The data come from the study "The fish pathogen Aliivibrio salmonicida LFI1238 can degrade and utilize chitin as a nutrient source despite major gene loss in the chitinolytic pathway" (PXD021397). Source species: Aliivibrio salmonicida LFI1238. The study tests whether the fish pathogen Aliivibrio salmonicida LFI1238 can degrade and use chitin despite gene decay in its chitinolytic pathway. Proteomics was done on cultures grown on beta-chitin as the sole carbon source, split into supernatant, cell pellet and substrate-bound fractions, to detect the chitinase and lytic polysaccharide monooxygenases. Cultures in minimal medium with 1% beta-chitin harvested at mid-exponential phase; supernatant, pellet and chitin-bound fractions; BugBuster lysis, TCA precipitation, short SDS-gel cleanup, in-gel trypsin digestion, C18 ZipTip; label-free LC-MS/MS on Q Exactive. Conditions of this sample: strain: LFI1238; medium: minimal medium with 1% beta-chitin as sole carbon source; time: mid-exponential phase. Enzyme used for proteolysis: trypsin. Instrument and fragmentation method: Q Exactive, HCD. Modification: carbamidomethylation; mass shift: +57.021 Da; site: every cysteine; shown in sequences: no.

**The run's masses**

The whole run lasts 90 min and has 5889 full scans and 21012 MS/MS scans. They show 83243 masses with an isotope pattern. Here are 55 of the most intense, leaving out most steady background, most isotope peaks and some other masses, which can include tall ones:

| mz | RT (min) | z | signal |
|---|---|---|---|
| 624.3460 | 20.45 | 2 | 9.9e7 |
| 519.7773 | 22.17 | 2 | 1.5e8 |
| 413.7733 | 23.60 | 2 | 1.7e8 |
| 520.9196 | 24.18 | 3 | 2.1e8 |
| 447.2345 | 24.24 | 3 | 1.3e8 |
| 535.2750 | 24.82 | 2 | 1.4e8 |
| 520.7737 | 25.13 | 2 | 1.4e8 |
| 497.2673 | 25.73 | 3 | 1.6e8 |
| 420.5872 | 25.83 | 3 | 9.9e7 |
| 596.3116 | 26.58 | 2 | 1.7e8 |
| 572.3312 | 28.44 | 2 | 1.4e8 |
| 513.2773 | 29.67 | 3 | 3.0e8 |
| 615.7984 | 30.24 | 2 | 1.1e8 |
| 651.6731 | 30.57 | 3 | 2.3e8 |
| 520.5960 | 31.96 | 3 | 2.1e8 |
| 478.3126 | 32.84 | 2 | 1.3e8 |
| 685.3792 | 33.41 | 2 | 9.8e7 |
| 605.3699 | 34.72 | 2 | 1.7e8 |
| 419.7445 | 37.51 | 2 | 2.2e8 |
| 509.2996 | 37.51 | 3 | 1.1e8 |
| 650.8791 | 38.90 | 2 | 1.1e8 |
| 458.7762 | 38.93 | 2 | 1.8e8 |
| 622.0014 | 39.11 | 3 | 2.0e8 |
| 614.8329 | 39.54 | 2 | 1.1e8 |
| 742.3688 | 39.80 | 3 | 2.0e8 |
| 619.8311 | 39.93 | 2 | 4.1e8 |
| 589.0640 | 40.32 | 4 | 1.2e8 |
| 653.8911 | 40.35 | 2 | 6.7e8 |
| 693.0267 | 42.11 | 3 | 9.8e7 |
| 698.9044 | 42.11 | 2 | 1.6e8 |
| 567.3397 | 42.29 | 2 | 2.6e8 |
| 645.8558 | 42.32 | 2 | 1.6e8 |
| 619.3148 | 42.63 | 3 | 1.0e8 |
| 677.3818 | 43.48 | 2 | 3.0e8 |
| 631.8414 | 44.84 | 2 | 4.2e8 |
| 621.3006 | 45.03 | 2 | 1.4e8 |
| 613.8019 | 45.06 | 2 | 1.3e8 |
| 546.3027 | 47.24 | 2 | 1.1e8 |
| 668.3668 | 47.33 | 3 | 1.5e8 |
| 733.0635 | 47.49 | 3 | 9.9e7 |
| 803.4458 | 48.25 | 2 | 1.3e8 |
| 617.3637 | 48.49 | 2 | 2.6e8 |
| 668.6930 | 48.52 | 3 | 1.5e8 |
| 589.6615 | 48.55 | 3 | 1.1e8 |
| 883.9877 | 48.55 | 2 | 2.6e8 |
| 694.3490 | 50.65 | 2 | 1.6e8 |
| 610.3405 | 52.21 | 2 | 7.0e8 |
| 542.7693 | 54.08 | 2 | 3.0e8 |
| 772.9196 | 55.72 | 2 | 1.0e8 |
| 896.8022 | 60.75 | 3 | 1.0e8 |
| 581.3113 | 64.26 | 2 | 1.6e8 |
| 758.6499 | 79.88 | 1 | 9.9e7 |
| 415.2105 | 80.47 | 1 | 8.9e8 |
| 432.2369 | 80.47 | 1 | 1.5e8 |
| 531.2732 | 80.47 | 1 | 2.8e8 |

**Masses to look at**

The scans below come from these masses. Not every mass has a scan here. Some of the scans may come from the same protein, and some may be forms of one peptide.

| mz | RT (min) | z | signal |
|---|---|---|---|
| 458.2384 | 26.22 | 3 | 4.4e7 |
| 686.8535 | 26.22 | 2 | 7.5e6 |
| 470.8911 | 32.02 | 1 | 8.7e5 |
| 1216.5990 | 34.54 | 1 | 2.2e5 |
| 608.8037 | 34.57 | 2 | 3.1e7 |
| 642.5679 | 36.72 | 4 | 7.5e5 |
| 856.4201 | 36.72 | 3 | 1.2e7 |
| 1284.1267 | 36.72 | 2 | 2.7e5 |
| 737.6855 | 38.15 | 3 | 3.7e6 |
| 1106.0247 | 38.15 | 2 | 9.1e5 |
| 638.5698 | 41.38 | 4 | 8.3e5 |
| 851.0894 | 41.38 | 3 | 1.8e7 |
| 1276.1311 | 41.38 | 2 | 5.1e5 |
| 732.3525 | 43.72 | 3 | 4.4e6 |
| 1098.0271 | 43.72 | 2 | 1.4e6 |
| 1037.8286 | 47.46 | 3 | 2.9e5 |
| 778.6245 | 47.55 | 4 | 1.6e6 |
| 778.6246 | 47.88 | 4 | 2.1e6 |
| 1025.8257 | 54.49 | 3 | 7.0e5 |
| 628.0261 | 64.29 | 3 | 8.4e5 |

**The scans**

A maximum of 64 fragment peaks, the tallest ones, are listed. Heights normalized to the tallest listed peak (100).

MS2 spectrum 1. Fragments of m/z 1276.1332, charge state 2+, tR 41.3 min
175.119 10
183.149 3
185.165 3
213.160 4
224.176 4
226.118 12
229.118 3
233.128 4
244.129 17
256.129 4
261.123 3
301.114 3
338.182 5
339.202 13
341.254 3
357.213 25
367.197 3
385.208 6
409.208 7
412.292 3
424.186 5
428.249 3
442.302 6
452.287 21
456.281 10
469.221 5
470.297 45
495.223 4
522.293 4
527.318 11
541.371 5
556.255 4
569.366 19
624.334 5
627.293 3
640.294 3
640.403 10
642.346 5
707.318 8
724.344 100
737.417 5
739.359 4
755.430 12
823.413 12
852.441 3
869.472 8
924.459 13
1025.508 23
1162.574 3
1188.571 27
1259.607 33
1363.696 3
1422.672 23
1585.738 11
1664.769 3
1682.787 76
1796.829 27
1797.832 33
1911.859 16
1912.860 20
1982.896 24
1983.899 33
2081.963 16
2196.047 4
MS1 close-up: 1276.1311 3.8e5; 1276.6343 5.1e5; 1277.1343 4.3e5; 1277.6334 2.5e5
Fragment annotation: 175.119 y(1)+, 185.165 int. IV-CO, 213.160 int. IV, 229.118 b(2)+, 233.128 int. PY-CO, 244.129 int. DK, 256.129 int. PAS, 261.123 int. PY, 301.114 int. ADN, 338.182 y(2)+, 339.202 b(3)-H2O+, 341.254 int. KIV, 357.213 b(3)+, 412.292 int. KIVA, 424.186 int. PYY, 442.302 a(4)+, 452.287 b(4)-H2O+, 456.281 int. DKIV, 469.221 y(3)+, 470.297 b(4)+, 495.223 int. PYYA, 541.371 a(5)+, 556.255 y(4)+, 569.366 b(5)+, 627.293 y(5)+, 640.403 b(6)+, 707.318 y(6)-NH3+, 724.344 y(6)+, 737.417 b(7)-H2O+, 755.430 b(7)+, 823.413 y(7)+, 852.441 b(8)-NH3+, 869.472 b(8)+, 924.459 y(8)+, 1025.508 y(9)+, 1188.571 y(10)+, 1259.607 y(11)+, 1363.696 b(12)+, 1422.672 y(12)+, 1585.738 y(13)+, 1664.769 y(14)-H2O+, 1682.787 y(14)+, 1796.829 y(15)+, 1797.832 y(15)+ iso1, 1911.859 y(16)+, 1912.860 y(16)+ iso1, 1982.896 y(17)+, 1983.899 y(17)+ iso1, 2081.963 y(18)+
Top candidate: IDKIVADNPYYAYTTVPASMYR
Conf.: near certain, 99%
Source protein: Exported protein (VSAL_I0356, B6EL36)

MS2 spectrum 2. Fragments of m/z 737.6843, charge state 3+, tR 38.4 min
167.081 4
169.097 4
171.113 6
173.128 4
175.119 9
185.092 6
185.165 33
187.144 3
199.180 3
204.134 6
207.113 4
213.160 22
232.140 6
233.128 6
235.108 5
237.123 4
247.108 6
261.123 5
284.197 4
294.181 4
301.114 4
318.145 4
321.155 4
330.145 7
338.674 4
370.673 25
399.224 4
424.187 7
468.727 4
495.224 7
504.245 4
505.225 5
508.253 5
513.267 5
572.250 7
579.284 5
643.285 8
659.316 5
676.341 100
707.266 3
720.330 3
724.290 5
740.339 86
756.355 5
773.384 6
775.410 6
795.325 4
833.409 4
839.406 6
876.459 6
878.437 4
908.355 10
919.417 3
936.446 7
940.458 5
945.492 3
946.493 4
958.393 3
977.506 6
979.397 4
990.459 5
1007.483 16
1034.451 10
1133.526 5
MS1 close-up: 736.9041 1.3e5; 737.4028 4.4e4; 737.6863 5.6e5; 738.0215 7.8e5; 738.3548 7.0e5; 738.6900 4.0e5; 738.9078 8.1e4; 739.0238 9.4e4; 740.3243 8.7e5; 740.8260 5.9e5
Fragment annotation: 169.097 int. PA, 171.113 int. VA, 175.119 y(1)+, 185.165 a(2)+, 207.113 int. YA-CO, 213.160 b(2)+, 233.128 int. PY-CO, 235.108 int. YA, 261.123 int. PY, 284.197 b(3)+, 301.114 int. ADN, 321.155 y(2)-NH3+, 338.674 y(6)-CH4SO++, 370.673 y(6)++, 399.224 b(4)+, 424.187 int. PYY, 495.224 int. PYYA, 508.253 y(4)-CH4SO+, 513.267 b(5)+, 572.250 y(4)+, 579.284 y(5)-CH4SO+, 643.285 y(5)+, 676.341 y(6)-CH4SO+, 740.339 y(6)+, 756.355 b(7)-NH3+, 773.384 b(7)+, 775.410 y(7)-CH4SO+, 839.406 y(7)+, 876.459 y(8)-CH4SO+, 919.417 b(8)-NH3+, 936.446 b(8)+, 940.458 y(8)+, 977.506 y(9)-CH4SO+, 990.459 b(9)-NH3+, 1007.483 b(9)+
Top candidate: IVADNPYYAYTTVPASM[Oxidation]YR
Conf.: near certain, 99%
Source protein: Exported protein (VSAL_I0356, B6EL36)

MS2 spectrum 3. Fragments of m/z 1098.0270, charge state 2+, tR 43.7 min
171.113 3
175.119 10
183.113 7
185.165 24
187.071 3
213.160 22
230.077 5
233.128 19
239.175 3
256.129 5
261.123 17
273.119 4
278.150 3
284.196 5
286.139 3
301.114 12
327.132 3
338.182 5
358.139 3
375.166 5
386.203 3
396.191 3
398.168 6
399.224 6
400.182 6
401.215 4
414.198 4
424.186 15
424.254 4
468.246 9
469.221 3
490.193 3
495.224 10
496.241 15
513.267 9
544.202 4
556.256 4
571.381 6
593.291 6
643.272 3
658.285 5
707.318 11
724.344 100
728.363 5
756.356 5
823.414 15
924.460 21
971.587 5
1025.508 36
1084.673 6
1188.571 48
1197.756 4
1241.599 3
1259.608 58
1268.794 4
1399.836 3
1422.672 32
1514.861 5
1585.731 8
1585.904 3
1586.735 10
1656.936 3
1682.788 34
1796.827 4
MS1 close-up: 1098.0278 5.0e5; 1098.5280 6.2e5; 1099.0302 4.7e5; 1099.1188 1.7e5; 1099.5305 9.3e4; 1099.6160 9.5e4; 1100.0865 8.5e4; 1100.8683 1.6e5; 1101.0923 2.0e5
Compared with scan 2, the neutral mass is about 15.99 Da lighter. Recurring here: that scan's b(2)+, b(3)+, b(4)+, b(5)+ and y(1)+. Moved by the same mass: that scan's y(4)+ to 556.256, y(6)+ to 724.344, y(7)+ to 823.414, y(8)+ to 924.460.
Fragment annotation: 171.113 int. VA, 175.119 y(1)+, 185.165 a(2)+, 187.071 int. AD, 213.160 b(2)+, 230.077 int. DN, 233.128 int. PY-CO, 256.129 int. PAS, 261.123 int. PY, 284.196 b(3)+, 286.139 int. VAD, 301.114 int. ADN, 327.132 int. YY, 338.182 y(2)+, 375.166 int. NPY, 398.168 int. YYA, 399.224 b(4)+, 400.182 int. VADN, 424.186 int. PYY, 469.221 y(3)+, 490.193 int. DNPY, 495.224 int. PYYA, 496.241 b(5)-NH3+, 513.267 b(5)+, 556.256 y(4)+, 593.291 b(6)-NH3+, 658.285 int. PYYAY, 707.318 y(6)-NH3+, 724.344 y(6)+, 756.356 b(7)-NH3+, 823.414 y(7)+, 924.460 y(8)+, 1025.508 y(9)+, 1188.571 y(10)+, 1241.599 y(11)-H2O+, 1259.608 y(11)+, 1422.672 y(12)+, 1585.731 y(13)+, 1586.735 y(13)+ iso1, 1682.788 y(14)+, 1796.827 y(15)+
Top candidate: IVADNPYYAYTTVPASMYR
Conf.: near certain, 99%
Source protein: Exported protein (VSAL_I0356, B6EL36)

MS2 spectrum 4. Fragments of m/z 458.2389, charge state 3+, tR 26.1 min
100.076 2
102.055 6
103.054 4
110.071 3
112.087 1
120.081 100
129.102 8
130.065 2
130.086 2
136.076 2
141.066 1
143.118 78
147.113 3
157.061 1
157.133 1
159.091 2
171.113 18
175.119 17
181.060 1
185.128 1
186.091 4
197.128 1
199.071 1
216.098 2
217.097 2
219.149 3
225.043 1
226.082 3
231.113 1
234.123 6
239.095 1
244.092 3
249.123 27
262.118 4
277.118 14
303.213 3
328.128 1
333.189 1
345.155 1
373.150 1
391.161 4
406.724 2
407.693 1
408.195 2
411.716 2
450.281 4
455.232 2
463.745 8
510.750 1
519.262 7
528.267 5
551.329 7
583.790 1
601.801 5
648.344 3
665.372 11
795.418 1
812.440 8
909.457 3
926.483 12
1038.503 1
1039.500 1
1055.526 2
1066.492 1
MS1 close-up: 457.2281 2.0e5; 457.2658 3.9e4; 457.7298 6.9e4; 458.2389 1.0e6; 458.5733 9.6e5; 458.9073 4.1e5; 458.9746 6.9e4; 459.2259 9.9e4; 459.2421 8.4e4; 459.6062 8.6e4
Fragment annotation: 102.055 E immonium, 112.087 R-NH3 immonium, 120.081 F immonium, 143.118 a(2)+, 171.113 b(2)+, 175.119 y(1)+, 216.098 int. NT, 226.082 int. EN-H2O, 231.113 int. TF-H2O, 234.123 int. NF-CO, 244.092 int. EN, 249.123 int. TF, 262.118 int. NF, 277.118 int. FE, 303.213 y(2)+, 333.189 y(5)++, 373.150 int. FEN-H2O, 391.161 int. FEN, 406.724 y(6)++, 450.281 y(3)+, 455.232 y(7)-NH3++, 463.745 y(7)++, 519.262 y(8)-H2O++, 528.267 y(8)++, 551.329 y(4)+, 601.801 y(9)++, 648.344 y(5)-NH3+, 665.372 y(5)+, 795.418 y(6)-NH3+, 812.440 y(6)+, 909.457 y(7)-NH3+, 926.483 y(7)+, 1038.503 y(8)-NH3+, 1039.500 y(8)-NH3+ iso1, 1055.526 y(8)+
Top candidate: AVFENFNTFKR
Conf.: near certain, 99%
Source protein: Exported protein (VSAL_I0356, B6EL36)

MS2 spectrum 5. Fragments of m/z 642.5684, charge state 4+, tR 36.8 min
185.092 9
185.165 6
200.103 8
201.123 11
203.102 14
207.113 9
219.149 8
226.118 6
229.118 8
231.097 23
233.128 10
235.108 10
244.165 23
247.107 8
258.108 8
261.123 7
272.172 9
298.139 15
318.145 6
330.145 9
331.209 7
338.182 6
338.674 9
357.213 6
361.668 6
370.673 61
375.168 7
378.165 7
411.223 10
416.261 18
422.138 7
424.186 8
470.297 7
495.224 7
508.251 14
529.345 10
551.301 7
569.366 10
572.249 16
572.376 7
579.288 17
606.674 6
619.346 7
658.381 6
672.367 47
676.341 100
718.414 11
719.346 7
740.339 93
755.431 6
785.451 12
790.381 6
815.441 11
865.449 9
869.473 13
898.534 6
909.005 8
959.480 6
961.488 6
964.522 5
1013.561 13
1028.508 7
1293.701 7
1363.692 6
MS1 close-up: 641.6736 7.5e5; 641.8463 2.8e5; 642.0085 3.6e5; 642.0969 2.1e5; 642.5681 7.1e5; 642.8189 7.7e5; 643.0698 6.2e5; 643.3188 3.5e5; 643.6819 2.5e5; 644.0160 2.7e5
Against scan 1, this peptide measures about 15.99 Da heavier. Shared peaks include scan 1's b(2)+, b(3)+, b(4)+, b(5)+, b(7)+, b(8)+, b(12)+ and y(2)+. Shifted by that mass: that scan's y(4)+ to 572.249, y(6)+ to 740.339.
Fragment annotation: 201.123 a(2)+, 229.118 b(2)+, 338.182 y(2)+, 338.674 y(6)-CH4SO++, 357.213 b(3)+, 361.668 y(6)-H2O++, 370.673 y(6)++, 375.168 int. NPY, 424.186 int. PYY, 470.297 b(4)+, 495.224 int. PYYA, 508.251 y(4)-CH4SO+, 569.366 b(5)+, 572.249 y(4)+, 579.288 y(5)-CH4SO+, 676.341 y(6)-CH4SO+, 740.339 y(6)+, 755.431 b(7)+, 869.473 b(8)+, 1363.692 b(12)+
Top candidate: IDKIVADNPYYAYTTVPASM[Oxidation]YR
Conf.: very likely, 90%
Source protein: Exported protein (VSAL_I0356, B6EL36)
Probably mixed in: TAVDLLPETVAR, 2+, precursor 642.86. Ions: 672.367 y(6)+, 785.451 y(7)+, 898.534 y(8)+, 1013.561 y(9)+

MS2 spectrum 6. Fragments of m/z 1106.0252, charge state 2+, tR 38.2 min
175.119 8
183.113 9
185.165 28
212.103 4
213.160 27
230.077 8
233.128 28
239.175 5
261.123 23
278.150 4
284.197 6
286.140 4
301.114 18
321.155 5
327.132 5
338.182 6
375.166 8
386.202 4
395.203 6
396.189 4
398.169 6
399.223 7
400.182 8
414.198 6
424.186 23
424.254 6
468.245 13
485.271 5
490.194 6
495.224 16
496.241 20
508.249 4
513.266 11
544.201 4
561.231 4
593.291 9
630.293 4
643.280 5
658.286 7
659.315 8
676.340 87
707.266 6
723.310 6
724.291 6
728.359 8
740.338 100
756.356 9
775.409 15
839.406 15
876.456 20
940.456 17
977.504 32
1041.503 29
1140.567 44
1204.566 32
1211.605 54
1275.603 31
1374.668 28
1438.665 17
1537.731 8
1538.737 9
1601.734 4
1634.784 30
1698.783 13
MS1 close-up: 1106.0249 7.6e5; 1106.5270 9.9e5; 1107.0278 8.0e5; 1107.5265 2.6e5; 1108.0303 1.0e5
The same neutral mass as scan 2, in a different charge state and at about the same time. The peaks in common include that scan's b(3)+, b(4)+, b(5)+, y(1)+, y(5)+, y(6)+, y(7)+ and y(8)+.
Fragment annotation: 175.119 y(1)+, 185.165 a(2)+, 212.103 int. NP, 213.160 b(2)+, 230.077 int. DN, 233.128 int. PY-CO, 261.123 int. PY, 284.197 b(3)+, 286.140 int. VAD, 301.114 int. ADN, 321.155 y(2)-NH3+, 327.132 int. YY, 338.182 y(2)+, 375.166 int. NPY, 398.169 int. YYA, 399.223 b(4)+, 400.182 int. VADN, 424.186 int. PYY, 485.271 a(5)+, 490.194 int. DNPY, 495.224 int. PYYA, 496.241 b(5)-NH3+, 508.249 y(4)-CH4SO+, 513.266 b(5)+, 561.231 int. YYAY, 593.291 b(6)-NH3+, 643.280 y(5)+, 658.286 int. PYYAY, 676.340 y(6)-CH4SO+, 723.310 y(6)-NH3+, 740.338 y(6)+, 756.356 b(7)-NH3+, 775.409 y(7)-CH4SO+, 839.406 y(7)+, 876.456 y(8)-CH4SO+, 940.456 y(8)+, 977.504 y(9)-CH4SO+, 1041.503 y(9)+, 1140.567 y(10)-CH4SO+, 1204.566 y(10)+, 1211.605 y(11)-CH4SO+, 1275.603 y(11)+, 1374.668 y(12)-CH4SO+, 1438.665 y(12)+, 1537.731 y(13)-CH4SO+, 1538.737 y(13)-CH4SO+ iso1, 1601.734 y(13)+, 1634.784 y(14)-CH4SO+, 1698.783 y(14)+
Top candidate: IVADNPYYAYTTVPASM[Oxidation]YR
Conf.: near certain, 99%
Source protein: Exported protein (VSAL_I0356, B6EL36)

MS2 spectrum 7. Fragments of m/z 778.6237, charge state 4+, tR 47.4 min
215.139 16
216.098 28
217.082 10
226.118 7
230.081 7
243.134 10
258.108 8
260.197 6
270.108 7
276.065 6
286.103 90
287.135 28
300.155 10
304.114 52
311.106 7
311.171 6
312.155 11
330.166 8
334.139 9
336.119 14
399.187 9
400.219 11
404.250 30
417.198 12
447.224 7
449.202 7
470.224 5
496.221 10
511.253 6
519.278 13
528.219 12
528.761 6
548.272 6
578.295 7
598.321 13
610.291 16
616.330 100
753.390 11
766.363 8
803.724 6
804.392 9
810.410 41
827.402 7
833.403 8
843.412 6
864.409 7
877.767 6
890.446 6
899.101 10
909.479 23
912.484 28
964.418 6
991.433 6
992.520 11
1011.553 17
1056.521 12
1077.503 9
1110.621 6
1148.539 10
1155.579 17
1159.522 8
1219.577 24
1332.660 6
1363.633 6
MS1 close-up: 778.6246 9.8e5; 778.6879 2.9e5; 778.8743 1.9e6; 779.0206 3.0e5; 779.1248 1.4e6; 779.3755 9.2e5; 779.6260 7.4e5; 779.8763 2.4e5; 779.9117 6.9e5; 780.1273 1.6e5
Fragment annotation: 215.139 int. EL-CO, 216.098 int. SQ, 217.082 int. SE, 243.134 int. EL, 260.197 y(2)+, 270.108 int. PN[Deamidated]G, 276.065 int. CD, 286.103 b(3)-H2O+, 287.135 int. SQA, 300.155 y(6)-NH3++, 304.114 b(3)+, 311.106 int. YM[Oxidation], 312.155 int. SEL-H2O, 330.166 int. SEL, 334.139 int. DAF, 399.187 b(4)-H2O+, 400.219 int. LSQA, 404.250 y(4)+, 417.198 b(4)+, 447.224 int. IDAF, 470.224 int. PN[Deamidated]GSI, 519.278 y(5)+, 528.761 y(10)++, 578.295 y(11)-CH4SO++, 598.321 y(6)-H2O+, 610.291 y(11)++, 616.330 y(6)+, 753.390 y(7)+, 803.724 y(21)+++, 810.410 y(8)+, 827.402 y(22)+++, 833.403 y(15)++, 899.101 y(24)+++, 909.479 y(9)+, 992.520 y(10)-CH4SO+, 1056.521 y(10)+, 1148.539 y(20)++, 1155.579 y(11)-CH4SO+, 1219.577 y(11)+, 1332.660 y(12)+
Top candidate: SSELSQALCDNKIDAFIYM[Oxidation]VGHPN[Deamidated]GSIK
Conf.: near certain, 99%
Source protein: Exported protein (VSAL_I0356, B6EL36)

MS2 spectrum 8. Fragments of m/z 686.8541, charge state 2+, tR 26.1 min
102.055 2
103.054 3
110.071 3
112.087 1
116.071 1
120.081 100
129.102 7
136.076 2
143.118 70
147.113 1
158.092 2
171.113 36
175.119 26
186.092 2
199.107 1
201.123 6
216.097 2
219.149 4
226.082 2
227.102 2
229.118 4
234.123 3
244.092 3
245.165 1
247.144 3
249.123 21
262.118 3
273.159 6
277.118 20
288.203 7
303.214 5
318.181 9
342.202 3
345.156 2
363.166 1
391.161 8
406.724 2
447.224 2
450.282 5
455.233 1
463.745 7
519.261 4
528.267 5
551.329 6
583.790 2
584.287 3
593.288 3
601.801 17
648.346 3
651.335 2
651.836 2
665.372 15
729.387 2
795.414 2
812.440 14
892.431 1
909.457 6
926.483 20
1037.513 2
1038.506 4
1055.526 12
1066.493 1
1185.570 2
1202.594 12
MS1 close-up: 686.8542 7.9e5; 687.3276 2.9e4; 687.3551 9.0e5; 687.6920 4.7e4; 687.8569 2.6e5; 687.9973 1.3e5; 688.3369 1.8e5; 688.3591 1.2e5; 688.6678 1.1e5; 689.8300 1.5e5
The same neutral mass as scan 4, in a different charge state and at about the same time. Shared peaks include scan 4's y(5)+, y(6)+, y(6)++, y(7)+, y(7)++, y(8)+, y(8)++ and y(9)++.
Fragment annotation: 102.055 E immonium, 112.087 R-NH3 immonium, 120.081 F immonium, 143.118 a(2)+, 158.092 y(1)-NH3+, 171.113 b(2)+, 175.119 y(1)+, 216.097 int. NT, 219.149 int. VF-CO, 226.082 int. EN-H2O, 234.123 int. NF-CO, 244.092 int. EN, 247.144 int. VF, 249.123 int. TF, 262.118 int. NF, 277.118 int. FE, 303.214 y(2)+, 318.181 b(3)+, 345.156 int. FNT-H2O, 363.166 int. FNT, 391.161 int. FEN, 406.724 y(6)++, 447.224 b(4)+, 450.282 y(3)+, 455.233 y(7)-NH3++, 463.745 y(7)++, 519.261 y(8)-H2O++, 528.267 y(8)++, 551.329 y(4)+, 593.288 y(9)-NH3++, 601.801 y(9)++, 648.346 y(5)-NH3+, 651.335 y(10)++, 651.836 y(10)++ iso1, 665.372 y(5)+, 795.414 y(6)-NH3+, 812.440 y(6)+, 909.457 y(7)-NH3+, 926.483 y(7)+, 1037.513 y(8)-H2O+, 1038.506 y(8)-NH3+, 1055.526 y(8)+, 1185.570 y(9)-NH3+, 1202.594 y(9)+
Top candidate: AVFENFNTFKR
Conf.: near certain, 99%
Source protein: Exported protein (VSAL_I0356, B6EL36)

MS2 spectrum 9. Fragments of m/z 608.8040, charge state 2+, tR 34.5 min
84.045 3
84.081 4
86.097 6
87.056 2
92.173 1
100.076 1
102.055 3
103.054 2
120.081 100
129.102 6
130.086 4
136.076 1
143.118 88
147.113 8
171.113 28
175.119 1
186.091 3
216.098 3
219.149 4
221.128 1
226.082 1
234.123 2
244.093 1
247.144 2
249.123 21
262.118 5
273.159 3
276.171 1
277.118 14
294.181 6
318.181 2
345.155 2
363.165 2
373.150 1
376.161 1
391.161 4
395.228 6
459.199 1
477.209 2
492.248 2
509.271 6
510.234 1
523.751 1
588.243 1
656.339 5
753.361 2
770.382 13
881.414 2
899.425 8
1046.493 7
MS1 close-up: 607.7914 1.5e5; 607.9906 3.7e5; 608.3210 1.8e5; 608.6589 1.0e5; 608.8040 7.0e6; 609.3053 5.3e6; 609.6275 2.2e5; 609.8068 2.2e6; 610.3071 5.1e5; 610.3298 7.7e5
Compared with scan 8, this peptide measures about 156.10 Da lighter. Recurring here: scan 8's b(2)+ and b(3)+. Moved by the same mass: scan 8's y(2)+ to 147.113 (y(1)+ here), y(3)+ to 294.181 (y(2)+ here), y(4)+ to 395.228 (y(3)+ here), y(5)+ to 509.271 (y(4)+ here), y(6)+ to 656.339 (y(5)+ here).
Fragment annotation: 84.045 E-H2O immonium, 84.081 K-NH3 immonium, 87.056 N immonium, 102.055 E immonium, 120.081 F immonium, 129.102 y(1)-H2O+, 130.086 y(1)-NH3+, 143.118 a(2)+, 147.113 y(1)+, 171.113 b(2)+, 216.098 int. NT, 219.149 int. VF-CO, 221.128 int. TF-CO, 226.082 int. EN-H2O, 234.123 int. NF-CO, 244.093 int. EN, 247.144 int. VF, 249.123 int. TF, 262.118 int. NF, 276.171 y(2)-H2O+, 277.118 int. FE, 294.181 y(2)+, 318.181 b(3)+, 345.155 int. FNT-H2O, 363.165 int. FNT, 373.150 int. FEN-H2O, 376.161 int. NFN, 391.161 int. FEN, 395.228 y(3)+, 477.209 int. NFNT, 492.248 y(4)-NH3+, 509.271 y(4)+, 510.234 int. FNTF, 523.751 y(8)++, 656.339 y(5)+, 753.361 y(6)-NH3+, 770.382 y(6)+, 881.414 y(7)-H2O+, 899.425 y(7)+, 1046.493 y(8)+
Top candidate: AVFENFNTFK
Conf.: near certain, 99%
Source protein: Exported protein (VSAL_I0356, B6EL36)

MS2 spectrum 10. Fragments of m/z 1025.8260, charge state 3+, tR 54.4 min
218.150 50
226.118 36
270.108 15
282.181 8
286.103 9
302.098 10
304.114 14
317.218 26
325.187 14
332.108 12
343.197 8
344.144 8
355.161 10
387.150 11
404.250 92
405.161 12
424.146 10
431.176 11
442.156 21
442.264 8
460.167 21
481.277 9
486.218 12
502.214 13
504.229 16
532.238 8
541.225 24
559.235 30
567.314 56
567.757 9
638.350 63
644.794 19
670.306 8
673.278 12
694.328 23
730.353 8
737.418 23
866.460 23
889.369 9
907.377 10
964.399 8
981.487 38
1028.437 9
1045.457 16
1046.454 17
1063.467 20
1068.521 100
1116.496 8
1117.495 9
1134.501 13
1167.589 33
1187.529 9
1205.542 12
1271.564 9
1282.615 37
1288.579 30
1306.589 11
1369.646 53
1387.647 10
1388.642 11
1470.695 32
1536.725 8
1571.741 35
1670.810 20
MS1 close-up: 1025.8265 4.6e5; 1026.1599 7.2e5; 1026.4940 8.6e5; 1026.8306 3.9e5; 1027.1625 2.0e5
Fragment annotation: 218.150 y(2)+, 270.108 b(3)-H2O+, 286.103 int. TSD-H2O, 302.098 int. EGD, 304.114 int. TSD, 317.218 y(3)+, 332.108 int. SDE, 343.197 int. VAAT, 344.144 int. DEV, 404.250 y(4)+, 405.161 int. TTSD, 431.176 int. VSDE, 442.156 b(5)-H2O+, 460.167 b(5)+, 541.225 b(6)-H2O+, 559.235 b(6)+, 567.314 y(5)+, 638.350 y(6)+, 673.278 b(7)+, 737.418 y(7)+, 866.460 y(8)+, 889.369 b(9)-H2O+, 907.377 b(9)+, 964.399 b(10)+, 981.487 y(9)+, 1045.457 b(11)-H2O+, 1046.454 b(11)-H2O+ iso1, 1063.467 b(11)+, 1068.521 y(10)+, 1116.496 b(12)-H2O+, 1117.495 b(12)-H2O+ iso1, 1134.501 b(12)+, 1167.589 y(11)+, 1187.529 b(13)-H2O+, 1205.542 b(13)+, 1282.615 y(12)+, 1288.579 b(14)-H2O+, 1306.589 b(14)+, 1369.646 y(13)+, 1387.647 b(15)-H2O+, 1388.642 b(15)-NH3+, 1470.695 y(14)+, 1571.741 y(15)+, 1670.810 y(16)+
Top candidate: GTEGDVNSFGVAATVVTTSDVSDEVAYSVAK
Conf.: near certain, 99%
Source protein: Exported protein (VSAL_I0356, B6EL36)

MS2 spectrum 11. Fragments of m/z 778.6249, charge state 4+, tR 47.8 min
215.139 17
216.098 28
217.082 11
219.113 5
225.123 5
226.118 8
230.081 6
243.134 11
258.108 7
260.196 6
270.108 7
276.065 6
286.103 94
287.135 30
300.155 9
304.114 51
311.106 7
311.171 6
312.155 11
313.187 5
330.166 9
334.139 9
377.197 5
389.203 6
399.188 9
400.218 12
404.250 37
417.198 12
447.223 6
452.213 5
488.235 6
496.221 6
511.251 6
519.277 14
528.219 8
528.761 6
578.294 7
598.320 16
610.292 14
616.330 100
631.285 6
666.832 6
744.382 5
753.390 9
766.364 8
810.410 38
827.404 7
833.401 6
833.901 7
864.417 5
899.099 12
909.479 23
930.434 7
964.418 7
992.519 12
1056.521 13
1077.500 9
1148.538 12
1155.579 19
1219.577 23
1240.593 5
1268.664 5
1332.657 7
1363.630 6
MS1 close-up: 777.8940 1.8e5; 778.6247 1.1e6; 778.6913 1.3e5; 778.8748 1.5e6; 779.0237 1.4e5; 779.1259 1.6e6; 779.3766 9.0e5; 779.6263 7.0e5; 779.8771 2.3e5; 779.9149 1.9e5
The same precursor as scan 7 and at about the same time. Recurring here: scan 7's y(10)++, y(11)+, y(11)++, y(12)+, y(15)++, y(20)++, y(22)+++ and y(24)+++.
Fragment annotation: 215.139 int. EL-CO, 216.098 int. SQ, 217.082 int. SE, 219.113 int. AF, 225.123 int. EL-H2O, 243.134 int. EL, 260.196 y(2)+, 270.108 int. PN[Deamidated]G, 276.065 int. CD, 286.103 b(3)-H2O+, 287.135 int. SQA, 300.155 y(6)-NH3++, 304.114 b(3)+, 311.106 int. YM[Oxidation], 312.155 int. SEL-H2O, 313.187 int. QAL, 330.166 int. SEL, 334.139 int. DAF, 377.197 y(7)++, 389.203 a(4)+, 399.188 b(4)-H2O+, 400.218 int. LSQA, 404.250 y(4)+, 417.198 b(4)+, 447.223 int. IDAF, 519.277 y(5)+, 528.761 y(10)++, 578.294 y(11)-CH4SO++, 598.320 y(6)-H2O+, 610.292 y(11)++, 616.330 y(6)+, 666.832 y(12)++, 753.390 y(7)+, 810.410 y(8)+, 827.404 y(22)+++, 833.401 y(15)++, 833.901 y(15)++ iso1, 899.099 y(24)+++, 909.479 y(9)+, 992.519 y(10)-CH4SO+, 1056.521 y(10)+, 1148.538 y(20)++, 1155.579 y(11)-CH4SO+, 1219.577 y(11)+, 1240.593 y(22)++, 1268.664 y(12)-CH4SO+, 1332.657 y(12)+
Top candidate: SSELSQALCDNKIDAFIYM[Oxidation]VGHPN[Deamidated]GSIK
Conf.: near certain, 99%
Source protein: Exported protein (VSAL_I0356, B6EL36)

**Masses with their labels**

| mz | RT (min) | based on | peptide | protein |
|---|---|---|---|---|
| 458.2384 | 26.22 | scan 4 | AVFENFNTFKR | Exported protein (B6EL36) |
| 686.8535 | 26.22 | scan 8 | AVFENFNTFKR | Exported protein (B6EL36) |
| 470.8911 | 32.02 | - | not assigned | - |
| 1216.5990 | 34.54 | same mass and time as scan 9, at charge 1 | AVFENFNTFK | Exported protein (B6EL36) |
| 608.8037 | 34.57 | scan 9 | AVFENFNTFK | Exported protein (B6EL36) |
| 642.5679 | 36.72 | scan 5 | IDKIVADNPYYAYTTVPASM[Oxidation]YR | Exported protein (B6EL36) |
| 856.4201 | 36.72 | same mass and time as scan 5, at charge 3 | IDKIVADNPYYAYTTVPASM[Oxidation]YR | Exported protein (B6EL36) |
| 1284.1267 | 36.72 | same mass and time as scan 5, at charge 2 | IDKIVADNPYYAYTTVPASM[Oxidation]YR | Exported protein (B6EL36) |
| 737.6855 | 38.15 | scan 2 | IVADNPYYAYTTVPASM[Oxidation]YR | Exported protein (B6EL36) |
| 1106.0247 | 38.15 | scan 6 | IVADNPYYAYTTVPASM[Oxidation]YR | Exported protein (B6EL36) |
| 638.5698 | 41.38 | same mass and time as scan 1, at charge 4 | IDKIVADNPYYAYTTVPASMYR | Exported protein (B6EL36) |
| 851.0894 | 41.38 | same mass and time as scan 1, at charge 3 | IDKIVADNPYYAYTTVPASMYR | Exported protein (B6EL36) |
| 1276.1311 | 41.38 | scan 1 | IDKIVADNPYYAYTTVPASMYR | Exported protein (B6EL36) |
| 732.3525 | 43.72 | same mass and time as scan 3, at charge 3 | IVADNPYYAYTTVPASMYR | Exported protein (B6EL36) |
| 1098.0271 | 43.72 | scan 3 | IVADNPYYAYTTVPASMYR | Exported protein (B6EL36) |
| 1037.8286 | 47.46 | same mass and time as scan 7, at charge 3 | SSELSQALCDNKIDAFIYM[Oxidation]VGHPN[Deamidated]GSIK | Exported protein (B6EL36) |
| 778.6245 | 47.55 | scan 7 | SSELSQALCDNKIDAFIYM[Oxidation]VGHPN[Deamidated]GSIK | Exported protein (B6EL36) |
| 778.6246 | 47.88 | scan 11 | SSELSQALCDNKIDAFIYM[Oxidation]VGHPN[Deamidated]GSIK | Exported protein (B6EL36) |
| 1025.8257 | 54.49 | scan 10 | GTEGDVNSFGVAATVVTTSDVSDEVAYSVAK | Exported protein (B6EL36) |
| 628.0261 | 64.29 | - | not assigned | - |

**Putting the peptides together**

- Scans 1, 2, 3, 4, 5, 6, 7, 8, 9, 10 and 11: 6 peptides of Exported protein (VSAL_I0356, B6EL36). These scans cover residues 179-206 and 224-287 of its 324 residues.